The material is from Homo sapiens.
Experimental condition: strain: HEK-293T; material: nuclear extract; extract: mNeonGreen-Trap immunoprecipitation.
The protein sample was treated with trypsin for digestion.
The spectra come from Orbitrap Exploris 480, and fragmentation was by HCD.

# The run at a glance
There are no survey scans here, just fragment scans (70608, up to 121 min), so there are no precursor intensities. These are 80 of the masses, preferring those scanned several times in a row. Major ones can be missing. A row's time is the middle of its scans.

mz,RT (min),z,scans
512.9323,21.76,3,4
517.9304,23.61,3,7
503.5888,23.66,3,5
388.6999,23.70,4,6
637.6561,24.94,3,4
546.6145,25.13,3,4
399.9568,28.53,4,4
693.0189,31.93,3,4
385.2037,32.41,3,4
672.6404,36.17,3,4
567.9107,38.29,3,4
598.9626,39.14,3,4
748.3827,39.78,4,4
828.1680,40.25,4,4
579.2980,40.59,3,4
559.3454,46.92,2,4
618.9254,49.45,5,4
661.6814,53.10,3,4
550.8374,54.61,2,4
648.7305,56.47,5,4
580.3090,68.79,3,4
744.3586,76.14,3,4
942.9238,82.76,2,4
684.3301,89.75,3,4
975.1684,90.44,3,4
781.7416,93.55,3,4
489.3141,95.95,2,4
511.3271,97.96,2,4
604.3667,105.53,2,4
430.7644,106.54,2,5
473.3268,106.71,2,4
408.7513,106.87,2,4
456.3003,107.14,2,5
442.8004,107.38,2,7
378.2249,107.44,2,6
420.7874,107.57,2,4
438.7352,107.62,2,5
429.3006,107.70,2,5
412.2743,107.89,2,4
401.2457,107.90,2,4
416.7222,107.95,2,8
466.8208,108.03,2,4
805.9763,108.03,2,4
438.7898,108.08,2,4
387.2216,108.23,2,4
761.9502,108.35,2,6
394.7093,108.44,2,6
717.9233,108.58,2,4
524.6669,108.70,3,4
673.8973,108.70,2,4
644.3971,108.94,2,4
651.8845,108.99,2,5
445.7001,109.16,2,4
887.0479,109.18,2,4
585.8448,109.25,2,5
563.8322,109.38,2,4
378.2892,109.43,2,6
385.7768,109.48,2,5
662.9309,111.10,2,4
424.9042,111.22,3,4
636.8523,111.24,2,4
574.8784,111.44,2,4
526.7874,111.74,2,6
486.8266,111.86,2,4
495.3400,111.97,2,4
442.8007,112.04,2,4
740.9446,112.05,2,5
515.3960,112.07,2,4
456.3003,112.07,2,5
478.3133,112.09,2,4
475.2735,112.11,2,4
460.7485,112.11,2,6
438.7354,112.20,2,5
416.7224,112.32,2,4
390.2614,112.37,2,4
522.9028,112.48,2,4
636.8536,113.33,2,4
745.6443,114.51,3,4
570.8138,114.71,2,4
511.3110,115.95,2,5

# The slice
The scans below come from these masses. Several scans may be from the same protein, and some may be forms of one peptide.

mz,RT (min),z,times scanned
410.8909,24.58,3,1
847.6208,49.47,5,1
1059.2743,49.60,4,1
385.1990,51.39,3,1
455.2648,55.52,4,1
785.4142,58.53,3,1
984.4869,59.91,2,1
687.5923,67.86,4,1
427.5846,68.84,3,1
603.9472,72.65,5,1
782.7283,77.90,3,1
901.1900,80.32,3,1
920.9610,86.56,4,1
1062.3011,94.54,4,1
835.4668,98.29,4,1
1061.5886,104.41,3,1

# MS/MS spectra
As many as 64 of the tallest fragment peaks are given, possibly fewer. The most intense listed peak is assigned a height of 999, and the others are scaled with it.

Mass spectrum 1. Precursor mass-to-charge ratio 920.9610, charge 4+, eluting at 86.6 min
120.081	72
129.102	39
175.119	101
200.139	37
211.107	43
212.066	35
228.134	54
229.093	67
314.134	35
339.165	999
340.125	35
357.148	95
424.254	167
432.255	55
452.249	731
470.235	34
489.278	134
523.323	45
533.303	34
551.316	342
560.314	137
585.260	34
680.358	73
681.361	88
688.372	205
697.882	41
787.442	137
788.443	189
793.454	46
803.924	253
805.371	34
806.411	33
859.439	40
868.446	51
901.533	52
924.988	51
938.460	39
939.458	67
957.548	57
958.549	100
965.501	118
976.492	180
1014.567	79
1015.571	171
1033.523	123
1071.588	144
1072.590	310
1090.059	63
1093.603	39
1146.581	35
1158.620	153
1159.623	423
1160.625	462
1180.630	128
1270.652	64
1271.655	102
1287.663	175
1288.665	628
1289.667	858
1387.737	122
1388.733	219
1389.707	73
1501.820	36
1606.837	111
Candidate: NNQLDPTSKEDFLNICIEPDTISKGDFITIGSR [99%]
Ion assignments: imm. F 120.081, y1+ 175.119, b2-NH3+ 212.066, b2+ 229.093, b3-NH3+ 340.125, b3+ 357.148, y4+ 432.255, b4+ 470.235, y5+ 533.303, b5+ 585.260, y13++ 697.882, y7+ 793.454, y15++ 803.924, y16-H2O++ 859.439, y16++ 868.446, y17++ 924.988, y9+ 965.501, y18++ 976.492, y20++ 1090.059, y10+ 1093.603, y11+ 1180.630, y15+ 1606.837

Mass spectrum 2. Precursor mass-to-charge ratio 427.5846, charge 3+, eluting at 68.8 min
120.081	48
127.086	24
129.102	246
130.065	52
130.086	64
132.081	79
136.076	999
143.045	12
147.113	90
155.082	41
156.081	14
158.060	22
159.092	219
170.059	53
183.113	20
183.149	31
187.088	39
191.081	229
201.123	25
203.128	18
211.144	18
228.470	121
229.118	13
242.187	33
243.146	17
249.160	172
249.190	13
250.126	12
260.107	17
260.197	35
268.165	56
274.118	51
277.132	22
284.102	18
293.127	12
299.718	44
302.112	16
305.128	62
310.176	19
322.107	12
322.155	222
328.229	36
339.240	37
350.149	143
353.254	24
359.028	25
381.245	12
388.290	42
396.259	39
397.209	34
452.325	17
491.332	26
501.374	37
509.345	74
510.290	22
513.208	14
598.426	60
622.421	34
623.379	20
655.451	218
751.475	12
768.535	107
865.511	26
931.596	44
Candidate: YWYLGPLKIK [99%]
Ion assignments: int GP-CO 127.086, y1-H2O+ 129.102, y1-NH3+ 130.086, imm. Y 136.076, y1+ 147.113, int GP 155.082, imm. W 159.092, int PL-CO 183.149, int PL 211.144, y2-H2O+ 242.187, y2+ 260.197, int LGP 268.165, y5++ 299.718, a2+ 322.155, y6++ 328.229, int PLK 339.240, b2+ 350.149, y3+ 388.290, int GPLK 396.259, int PLKI 452.325, y4+ 501.374, b3+ 513.208, y5+ 598.426, y6+ 655.451, y7+ 768.535, y8+ 931.596

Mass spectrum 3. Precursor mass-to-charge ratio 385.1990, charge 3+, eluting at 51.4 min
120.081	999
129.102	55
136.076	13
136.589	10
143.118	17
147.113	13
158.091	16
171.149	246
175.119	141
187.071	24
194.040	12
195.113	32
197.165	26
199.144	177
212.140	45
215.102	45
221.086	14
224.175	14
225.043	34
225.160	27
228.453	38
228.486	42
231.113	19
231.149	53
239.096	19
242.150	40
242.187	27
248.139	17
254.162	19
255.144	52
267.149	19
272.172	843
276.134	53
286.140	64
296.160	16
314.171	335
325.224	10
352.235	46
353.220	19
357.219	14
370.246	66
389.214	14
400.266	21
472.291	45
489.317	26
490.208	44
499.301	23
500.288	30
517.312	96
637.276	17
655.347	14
Candidate: KLQFFCDPR [99%]
Ion assignments: imm. F 120.081, y2++ 136.589, y1-NH3+ 158.091, y1+ 175.119, b2-H2O+ 224.175, b2-NH3+ 225.160, int LQ 242.150, b2+ 242.187, int QF-CO 248.139, y2-H2O+ 254.162, y2-NH3+ 255.144, y2+ 272.172, int QF 276.134, b3-H2O+ 352.235, b3-NH3+ 353.220, b3+ 370.246, a4+ 489.317, y4+ 490.208, b4-H2O+ 499.301, b4-NH3+ 500.288, b4+ 517.312, y5+ 637.276

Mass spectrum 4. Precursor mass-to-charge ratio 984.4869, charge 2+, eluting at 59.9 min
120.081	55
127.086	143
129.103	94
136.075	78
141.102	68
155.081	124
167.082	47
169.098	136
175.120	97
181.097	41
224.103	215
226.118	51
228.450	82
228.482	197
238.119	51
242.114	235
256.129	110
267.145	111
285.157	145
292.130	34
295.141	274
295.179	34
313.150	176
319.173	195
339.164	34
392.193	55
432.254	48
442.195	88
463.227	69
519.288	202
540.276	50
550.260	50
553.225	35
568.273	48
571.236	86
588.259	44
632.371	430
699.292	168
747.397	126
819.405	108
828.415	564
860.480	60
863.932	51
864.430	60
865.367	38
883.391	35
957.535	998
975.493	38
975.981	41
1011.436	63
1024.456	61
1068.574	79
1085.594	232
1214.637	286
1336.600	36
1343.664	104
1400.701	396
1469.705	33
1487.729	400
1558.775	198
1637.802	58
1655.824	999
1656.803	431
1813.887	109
Candidate: GPSAPASGEEQPLDLSIGSR [99%]
Ion assignments: a2+ 127.086, int AP-CO 141.102, b2+ 155.081, int AP 169.098, y1+ 175.120, b3-H2O+ 224.103, int QP 226.118, int PSA-H2O 238.119, b3+ 242.114, int PSA 256.129, a4+ 285.157, b4-H2O+ 295.141, b4+ 313.150, y3+ 319.173, b5-H2O+ 392.193, y4+ 432.254, int PASGE 442.195, b6-H2O+ 463.227, y5+ 519.288, a7+ 540.276, b7-H2O+ 550.260, b7+ 568.273, int PASGEE 571.236, y6+ 632.371, y7+ 747.397, y16-H2O++ 819.405, y16++ 828.415, y8+ 860.480, y17++ 863.932, y17++ isotope 864.430, b10-H2O+ 865.367, y9+ 957.535, prec-NH3++ 975.981, b11+ 1011.436, y10-NH3+ 1068.574, y10+ 1085.594, y11+ 1214.637, b14+ 1336.600, y13+ 1400.701, y14+ 1487.729, y15+ 1558.775, y16-H2O+ 1637.802, y16+ 1655.824, y18+ 1813.887

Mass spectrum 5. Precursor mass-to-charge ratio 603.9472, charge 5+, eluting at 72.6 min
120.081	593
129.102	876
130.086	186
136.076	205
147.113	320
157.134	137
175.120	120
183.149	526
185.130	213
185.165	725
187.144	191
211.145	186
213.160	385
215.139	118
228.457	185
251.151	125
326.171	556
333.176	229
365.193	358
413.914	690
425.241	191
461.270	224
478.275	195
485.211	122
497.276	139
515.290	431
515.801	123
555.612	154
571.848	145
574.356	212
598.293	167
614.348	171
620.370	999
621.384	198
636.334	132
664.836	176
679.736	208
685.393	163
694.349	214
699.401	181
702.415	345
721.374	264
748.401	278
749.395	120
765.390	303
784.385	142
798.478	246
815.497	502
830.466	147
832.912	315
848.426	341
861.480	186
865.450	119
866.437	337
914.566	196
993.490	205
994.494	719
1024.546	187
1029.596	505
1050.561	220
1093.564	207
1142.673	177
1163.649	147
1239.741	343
Candidate: VQHITDATLAIVKGETVPLDVLQIKGEK [99%]
Ion assignments: y1-H2O+ 129.102, y1-NH3+ 130.086, y1+ 147.113, int LA-CO 157.134, int PL-CO 183.149, int LA 185.130, int IV-CO 185.165, int IT-CO 187.144, int PL 211.145, int IV 213.160, int IT 215.139, int HI 251.151, int PLD 326.171, y3+ 333.176, b3+ 365.193, y11+++ 413.914, int VPLD 425.241, y4+ 461.270, b4+ 478.275, y10++ 571.848, y5+ 574.356, y11++ 620.370, y19+++ 679.736, y6-NH3+ 685.393, b6+ 694.349, y6+ 702.415, b7+ 765.390, y7-NH3+ 798.478, y7+ 815.497, b16-H2O++ 830.466, b8-H2O+ 848.426, b8+ 866.437, y8+ 914.566, y9+ 1029.596, b10+ 1050.561, y10+ 1142.673, b11+ 1163.649, y11+ 1239.741

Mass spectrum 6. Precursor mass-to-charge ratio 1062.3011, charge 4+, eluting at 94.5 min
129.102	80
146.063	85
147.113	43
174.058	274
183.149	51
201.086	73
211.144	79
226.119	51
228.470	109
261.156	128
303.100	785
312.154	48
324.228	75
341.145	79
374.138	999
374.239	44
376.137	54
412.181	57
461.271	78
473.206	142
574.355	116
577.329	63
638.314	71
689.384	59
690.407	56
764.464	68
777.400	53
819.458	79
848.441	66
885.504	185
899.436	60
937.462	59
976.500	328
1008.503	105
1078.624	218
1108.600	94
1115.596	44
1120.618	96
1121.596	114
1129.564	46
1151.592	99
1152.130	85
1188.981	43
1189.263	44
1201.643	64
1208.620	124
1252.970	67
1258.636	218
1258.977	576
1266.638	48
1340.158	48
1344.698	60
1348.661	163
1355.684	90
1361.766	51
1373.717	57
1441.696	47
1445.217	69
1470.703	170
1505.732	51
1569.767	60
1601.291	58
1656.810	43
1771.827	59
Candidate: RLASYWAQPQDALSQEVSPEVWKDVQLSTIELSITTR at M+1 [45%]
Ion assignments: y5+ 577.329, y6+ 690.407, b6+ 777.400, y7+ 819.458, b7+ 848.441, b8+ 976.500, y10+ 1120.618, y12+ 1361.766, b14-H2O+ 1569.767

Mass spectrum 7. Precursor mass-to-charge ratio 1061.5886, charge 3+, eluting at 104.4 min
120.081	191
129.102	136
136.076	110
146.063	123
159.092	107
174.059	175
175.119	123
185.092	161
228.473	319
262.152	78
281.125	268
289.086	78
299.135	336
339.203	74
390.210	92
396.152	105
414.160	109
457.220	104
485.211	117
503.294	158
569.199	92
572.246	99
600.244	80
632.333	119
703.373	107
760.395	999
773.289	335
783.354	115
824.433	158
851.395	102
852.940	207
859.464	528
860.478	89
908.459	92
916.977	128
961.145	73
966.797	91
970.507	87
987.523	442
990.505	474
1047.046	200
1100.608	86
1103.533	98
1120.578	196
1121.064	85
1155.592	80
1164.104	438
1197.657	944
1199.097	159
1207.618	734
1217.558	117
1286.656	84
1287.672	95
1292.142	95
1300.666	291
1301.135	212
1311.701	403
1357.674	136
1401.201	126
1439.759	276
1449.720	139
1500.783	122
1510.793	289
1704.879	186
Candidate: KLLELMENTDVIIVAGGDGTLQEVVTGVLR [60%]
Ion assignments: y1+ 175.119, b11+ 1286.656, b28-NH3++ 1439.759, y15+ 1500.783

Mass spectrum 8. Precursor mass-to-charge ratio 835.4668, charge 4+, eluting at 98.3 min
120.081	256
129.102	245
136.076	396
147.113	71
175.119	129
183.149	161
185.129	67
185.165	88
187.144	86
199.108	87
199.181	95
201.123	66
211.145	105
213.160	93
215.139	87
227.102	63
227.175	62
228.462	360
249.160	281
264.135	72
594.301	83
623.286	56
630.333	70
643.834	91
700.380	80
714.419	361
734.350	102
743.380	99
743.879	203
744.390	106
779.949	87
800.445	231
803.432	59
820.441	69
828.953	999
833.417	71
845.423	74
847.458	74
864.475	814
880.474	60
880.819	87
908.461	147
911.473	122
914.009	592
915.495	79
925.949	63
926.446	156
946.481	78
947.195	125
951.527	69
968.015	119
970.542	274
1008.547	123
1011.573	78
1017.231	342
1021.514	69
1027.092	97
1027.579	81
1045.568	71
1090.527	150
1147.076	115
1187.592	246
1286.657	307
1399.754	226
Candidate: KLLELMENTDVIIVAGGDGTLQEVVTGVLRR [90%]
Ion assignments: y1+ 175.119, int VI-CO 185.165, int TL-CO 187.144, int LL-CO 199.181, int VT 201.123, int VI 213.160, int TL 215.139, int LL 227.175, b10++ 594.301, b11++ 643.834, b12++ 700.380, y13++ 714.419, y15++ 800.445, y16-NH3++ 820.441, y16++ 828.953, y17++ 864.475, y18++ 914.009, y19++ 970.542, y20++ 1027.092, b10+ 1187.592, b11+ 1286.657, b12+ 1399.754

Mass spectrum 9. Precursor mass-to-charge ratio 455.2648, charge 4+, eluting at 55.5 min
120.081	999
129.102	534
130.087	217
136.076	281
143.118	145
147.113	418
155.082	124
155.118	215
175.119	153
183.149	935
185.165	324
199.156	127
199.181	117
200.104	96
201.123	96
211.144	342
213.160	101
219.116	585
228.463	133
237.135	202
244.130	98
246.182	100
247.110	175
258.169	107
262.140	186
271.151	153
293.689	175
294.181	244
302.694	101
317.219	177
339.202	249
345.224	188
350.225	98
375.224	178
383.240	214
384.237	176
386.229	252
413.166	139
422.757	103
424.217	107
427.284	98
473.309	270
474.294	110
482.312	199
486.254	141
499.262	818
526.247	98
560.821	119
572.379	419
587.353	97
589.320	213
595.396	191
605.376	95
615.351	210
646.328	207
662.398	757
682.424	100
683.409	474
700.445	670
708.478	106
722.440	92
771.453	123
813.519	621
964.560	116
Candidate: VIKDIEPGEELLVHVK [90%]
Ion assignments: y1-H2O+ 129.102, y1-NH3+ 130.087, y1+ 147.113, a2+ 185.165, b2+ 213.160, y2+ 246.182, y3+ 383.240, y4+ 482.312, y10++ 560.821, y5+ 595.396, y6+ 708.478

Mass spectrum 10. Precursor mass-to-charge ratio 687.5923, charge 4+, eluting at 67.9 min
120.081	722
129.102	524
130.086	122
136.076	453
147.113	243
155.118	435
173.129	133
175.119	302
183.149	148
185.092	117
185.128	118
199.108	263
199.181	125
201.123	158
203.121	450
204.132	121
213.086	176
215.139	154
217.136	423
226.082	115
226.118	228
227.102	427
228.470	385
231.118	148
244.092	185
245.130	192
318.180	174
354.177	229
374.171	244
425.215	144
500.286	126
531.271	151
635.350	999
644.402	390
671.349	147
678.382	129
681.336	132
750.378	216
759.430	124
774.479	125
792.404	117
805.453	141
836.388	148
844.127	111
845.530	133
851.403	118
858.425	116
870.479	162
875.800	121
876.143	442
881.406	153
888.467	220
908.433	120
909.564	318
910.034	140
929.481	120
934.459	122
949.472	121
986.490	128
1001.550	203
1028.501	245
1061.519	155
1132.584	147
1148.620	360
Candidate: MPQQPPLHYAKPSPFFMDPIYSR [90%]
Ion assignments: imm. F 120.081, imm. Y 136.076, y1+ 175.119, y5++ 318.180, int PQQ 354.177, y3+ 425.215, y5+ 635.350, y6+ 750.378, b7+ 792.404, b22+++ 858.425, y7+ 881.406, b8+ 929.481, y8+ 1028.501
Probably co-isolated: PEFLEDPSVLTK (2+, m/z 687.86): y1+ 147.113, b2+ 227.102, b3+ 374.171, y6+ 644.402, y7+ 759.430, y8+ 888.467, y9+ 1001.550, y10+ 1148.620

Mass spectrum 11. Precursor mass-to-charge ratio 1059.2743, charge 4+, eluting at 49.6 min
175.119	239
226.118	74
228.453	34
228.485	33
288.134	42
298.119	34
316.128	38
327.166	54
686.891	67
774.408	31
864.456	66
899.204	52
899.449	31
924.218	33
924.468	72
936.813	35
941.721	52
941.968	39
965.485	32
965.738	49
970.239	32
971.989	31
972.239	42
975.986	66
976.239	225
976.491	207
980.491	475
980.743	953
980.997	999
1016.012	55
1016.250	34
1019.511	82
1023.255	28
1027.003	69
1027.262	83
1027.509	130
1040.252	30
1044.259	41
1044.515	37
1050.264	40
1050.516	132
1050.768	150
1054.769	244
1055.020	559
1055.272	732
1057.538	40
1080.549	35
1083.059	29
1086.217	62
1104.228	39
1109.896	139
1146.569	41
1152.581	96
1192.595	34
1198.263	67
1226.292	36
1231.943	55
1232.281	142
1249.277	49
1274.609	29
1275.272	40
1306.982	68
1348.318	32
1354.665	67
Candidate: EWPQTHQASISYTGPTERPPNEPEETPVQRPSLYRR [90%]
Ion assignments: y1+ 175.119, a2+ 288.134, b2-H2O+ 298.119, b2+ 316.128, int PQT 327.166, y11++ 686.891, y19+++ 774.408, y14++ 864.456, y34++++ 980.491, y34++++ isotope 980.743, y34++++ 2nd isotope 980.997, y26+++ 1019.511, prec-H2O++++ 1054.769, prec-NH3++++ 1055.020, prec-NH3++++ isotope 1055.272, y18++ 1083.059, y28+++ 1086.217, y29+++ 1109.896, y30+++ 1152.581, y31+++ 1198.263, y32+++ 1231.943, y32+++ isotope 1232.281, y34+++ 1306.982

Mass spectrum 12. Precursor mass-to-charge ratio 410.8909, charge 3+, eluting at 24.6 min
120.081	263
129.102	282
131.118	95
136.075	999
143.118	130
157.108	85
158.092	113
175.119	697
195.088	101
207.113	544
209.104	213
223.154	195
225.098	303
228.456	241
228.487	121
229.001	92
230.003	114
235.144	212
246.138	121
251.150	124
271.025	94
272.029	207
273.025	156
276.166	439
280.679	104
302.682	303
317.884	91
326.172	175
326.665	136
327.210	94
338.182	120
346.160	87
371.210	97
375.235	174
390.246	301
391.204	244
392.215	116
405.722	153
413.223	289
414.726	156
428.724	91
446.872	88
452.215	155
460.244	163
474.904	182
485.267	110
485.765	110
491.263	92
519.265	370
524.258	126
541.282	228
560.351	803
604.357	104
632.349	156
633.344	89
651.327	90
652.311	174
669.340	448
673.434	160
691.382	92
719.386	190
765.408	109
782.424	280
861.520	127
Candidate: RQQQQLSSQK [80%]
Ion assignments: y1-H2O+ 129.102, b3++ 207.113, b5-H2O++ 326.172, b5-NH3++ 326.665, b3+ 413.223, b4-NH3+ 524.258, b4+ 541.282, b5-H2O+ 651.327, b5-NH3+ 652.311, b5+ 669.340, b6+ 782.424

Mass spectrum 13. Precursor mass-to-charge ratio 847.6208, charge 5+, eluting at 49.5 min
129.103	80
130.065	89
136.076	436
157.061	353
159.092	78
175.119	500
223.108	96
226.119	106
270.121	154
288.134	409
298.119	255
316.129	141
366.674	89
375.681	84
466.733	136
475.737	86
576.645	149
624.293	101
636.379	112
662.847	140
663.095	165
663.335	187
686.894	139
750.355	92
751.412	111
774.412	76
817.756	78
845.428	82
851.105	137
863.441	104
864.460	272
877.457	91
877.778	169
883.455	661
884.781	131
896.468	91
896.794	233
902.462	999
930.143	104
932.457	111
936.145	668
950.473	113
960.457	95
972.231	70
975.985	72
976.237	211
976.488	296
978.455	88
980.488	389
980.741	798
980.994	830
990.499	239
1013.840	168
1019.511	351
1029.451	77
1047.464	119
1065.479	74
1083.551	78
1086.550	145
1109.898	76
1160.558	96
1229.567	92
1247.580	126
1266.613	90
Same neutral mass as scan 11, in a different charge state and at about the same time. The peaks in common include scan 11's b2+, y1+, y11++, y14++, y19+++, y26+++ and y29+++.
Candidate: EWPQTHQASISYTGPTERPPNEPEETPVQRPSLYRR [90%]
Ion assignments: imm. Y 136.076, imm. W 159.092, y1+ 175.119, int PQ 226.119, a2+ 288.134, b2-H2O+ 298.119, b2+ 316.129, y14+++ 576.645, b11-H2O++ 624.293, y11++ 686.894, y12++ 751.412, y19+++ 774.412, y21+++ 851.105, y14++ 864.460, y22+++ 883.455, y23+++ 902.462, y24+++ 936.145, y25+++ 990.499, y26+++ 1019.511, b9-H2O+ 1047.464, b9+ 1065.479, y29+++ 1109.898, b10-H2O+ 1160.558

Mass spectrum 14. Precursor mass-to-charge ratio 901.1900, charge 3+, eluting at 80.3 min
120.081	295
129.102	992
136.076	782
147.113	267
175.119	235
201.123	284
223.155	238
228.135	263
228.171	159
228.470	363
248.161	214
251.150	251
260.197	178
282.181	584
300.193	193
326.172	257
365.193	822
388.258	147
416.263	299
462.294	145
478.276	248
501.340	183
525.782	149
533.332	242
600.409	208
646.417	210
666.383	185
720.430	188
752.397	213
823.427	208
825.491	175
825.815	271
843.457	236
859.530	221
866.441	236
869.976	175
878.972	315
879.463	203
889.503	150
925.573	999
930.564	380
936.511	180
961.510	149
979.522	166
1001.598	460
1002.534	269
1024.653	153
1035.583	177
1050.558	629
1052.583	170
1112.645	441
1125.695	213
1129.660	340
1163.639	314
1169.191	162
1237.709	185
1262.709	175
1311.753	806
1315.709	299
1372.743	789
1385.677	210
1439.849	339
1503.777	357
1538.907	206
Against scan 5, this peptide measures about 314.15 Da lighter. Recurring here: that scan's b3+, b4+, b8+, b10+, b11+ and y1+. Moved by the same mass: scan 5's y5+ to 260.197 (y2+ here), y6+ to 388.258 (y3+ here), y7+ to 501.340 (y4+ here), y8+ to 600.409 (y5+ here), y11+ to 925.573 (y8+ here).
Candidate: VQHITDATLAIVKGETVPLDVLQIK [99%]
Ion assignments: y1-H2O+ 129.102, y1+ 147.113, int HI-CO 223.155, b2+ 228.135, int VK 228.171, int HI 251.150, y2+ 260.197, int PLD 326.172, b3+ 365.193, y3+ 388.258, b4+ 478.276, y4+ 501.340, b10++ 525.782, y5+ 600.409, int PLDVLQ 666.383, y13++ 720.430, b8+ 866.441, y8+ 925.573, b9-H2O+ 961.510, b9+ 979.522, y9+ 1024.653, b10+ 1050.558, y21++ 1112.645, y10+ 1125.695, b11+ 1163.639, y22++ 1169.191, y23++ 1237.709, b12+ 1262.709, y12+ 1311.753, y13+ 1439.849, y14+ 1538.907
Probably co-isolated: ISVMGGEQAANVLATITK (2+, m/z 901.99): b2+ 201.123, y2+ 248.161, b3+ 300.193, y4+ 462.294, y5+ 533.332, y6+ 646.417, y8+ 859.530, y9+ 930.564, y10+ 1001.598, y11+ 1129.660, y14+ 1372.743, y15+ 1503.777

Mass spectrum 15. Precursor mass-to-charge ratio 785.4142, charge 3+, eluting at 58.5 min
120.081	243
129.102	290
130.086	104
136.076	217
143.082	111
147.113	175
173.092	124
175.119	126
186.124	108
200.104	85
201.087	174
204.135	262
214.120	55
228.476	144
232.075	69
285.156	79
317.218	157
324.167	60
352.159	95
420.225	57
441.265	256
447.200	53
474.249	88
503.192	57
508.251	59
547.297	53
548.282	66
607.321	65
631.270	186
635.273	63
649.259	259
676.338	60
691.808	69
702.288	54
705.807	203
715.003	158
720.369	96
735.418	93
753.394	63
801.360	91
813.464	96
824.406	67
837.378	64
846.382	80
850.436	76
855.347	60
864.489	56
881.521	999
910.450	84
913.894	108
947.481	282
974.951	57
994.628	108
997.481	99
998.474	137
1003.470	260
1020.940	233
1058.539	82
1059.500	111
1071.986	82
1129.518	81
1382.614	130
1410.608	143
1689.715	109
Candidate: AACQEAQVFGNQLIPPNAQVKK [90%]
Ion assignments: imm. F 120.081, y1-H2O+ 129.102, y1-NH3+ 130.086, b2+ 143.082, y1+ 147.113, y8++ 441.265, int FGNQ 447.200, b5+ 503.192, int PPNAQ 508.251, int PPNAQV 607.321, b7+ 702.288, b8+ 801.360, y8-NH3+ 864.489, y8+ 881.521

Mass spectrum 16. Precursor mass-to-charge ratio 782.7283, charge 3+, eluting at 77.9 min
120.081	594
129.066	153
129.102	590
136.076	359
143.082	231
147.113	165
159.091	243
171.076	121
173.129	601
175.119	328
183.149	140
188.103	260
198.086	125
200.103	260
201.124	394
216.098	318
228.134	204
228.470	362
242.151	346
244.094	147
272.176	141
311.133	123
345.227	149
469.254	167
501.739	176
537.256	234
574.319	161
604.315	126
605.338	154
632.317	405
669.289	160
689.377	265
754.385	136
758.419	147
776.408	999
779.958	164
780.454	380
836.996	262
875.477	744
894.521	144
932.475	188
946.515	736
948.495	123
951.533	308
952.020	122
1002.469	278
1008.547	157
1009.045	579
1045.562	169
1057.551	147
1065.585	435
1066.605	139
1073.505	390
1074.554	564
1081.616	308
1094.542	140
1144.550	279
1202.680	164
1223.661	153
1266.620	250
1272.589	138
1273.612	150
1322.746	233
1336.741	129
Candidate: AFLHYPDSAAAQQAVSCLQGLR [99%]
Ion assignments: imm. F 120.081, imm. Y 136.076, y1+ 175.119, y3+ 345.227, b4+ 469.254, b9++ 501.739, b10++ 537.256, b5+ 632.317, y6+ 689.377, y7+ 776.408, y8+ 875.477, y9+ 946.515, b9+ 1002.469, y10-NH3+ 1057.551, b10+ 1073.505, b11+ 1144.550, b12+ 1272.589

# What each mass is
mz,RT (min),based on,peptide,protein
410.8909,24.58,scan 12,RQQQQLSSQK (uncertain),"CPEB2, if the peptide is right"
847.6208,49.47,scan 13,EWPQTHQASISYTGPTERPPNEPEETPVQRPSLYRR,AGK
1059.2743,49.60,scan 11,EWPQTHQASISYTGPTERPPNEPEETPVQRPSLYRR,AGK
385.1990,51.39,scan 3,KLQFFCDPR,AGK
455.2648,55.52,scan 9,VIKDIEPGEELLVHVK,PRDM16
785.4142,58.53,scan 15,AACQEAQVFGNQLIPPNAQVKK,AGK
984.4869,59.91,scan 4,GPSAPASGEEQPLDLSIGSR,PRDM16
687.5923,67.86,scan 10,MPQQPPLHYAKPSPFFMDPIYSR,PRDM16
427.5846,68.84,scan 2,YWYLGPLKIK,AGK
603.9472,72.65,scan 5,VQHITDATLAIVKGETVPLDVLQIKGEK,AGK
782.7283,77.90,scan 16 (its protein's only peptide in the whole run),AFLHYPDSAAAQQAVSCLQGLR,MTHFSD (rests on one peptide)
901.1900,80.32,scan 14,VQHITDATLAIVKGETVPLDVLQIK,AGK
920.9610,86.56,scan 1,NNQLDPTSKEDFLNICIEPDTISKGDFITIGSR,AGK
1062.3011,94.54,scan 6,RLASYWAQPQDALSQEVSPEVWKDVQLSTIELSITTR at M+1 (only a guess),"AGK, if the peptide is right"
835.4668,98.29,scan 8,KLLELMENTDVIIVAGGDGTLQEVVTGVLRR,AGK
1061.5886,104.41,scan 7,KLLELMENTDVIIVAGGDGTLQEVVTGVLR (uncertain),"AGK, if the peptide is right"

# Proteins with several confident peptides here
- Scans 1, 2, 3, 5, 8, 11, 13, 14 and 15: 8 peptides of Acylglycerol kinase, mitochondrial (AGK, Q53H12). These scans cover residues 41-62, 108-138, 172-199, 224-233, 243-278, 319-351 and 403-411 of its 422 residues. Scans 6 and 7 may belong here too.
- Scans 4, 9 and 10: 3 peptides of Histone-lysine N-methyltransferase PRDM16 (PRDM16, Q9HAZ2). These scans cover residues 196-211, 791-810 and 847-869 of its 1276 residues.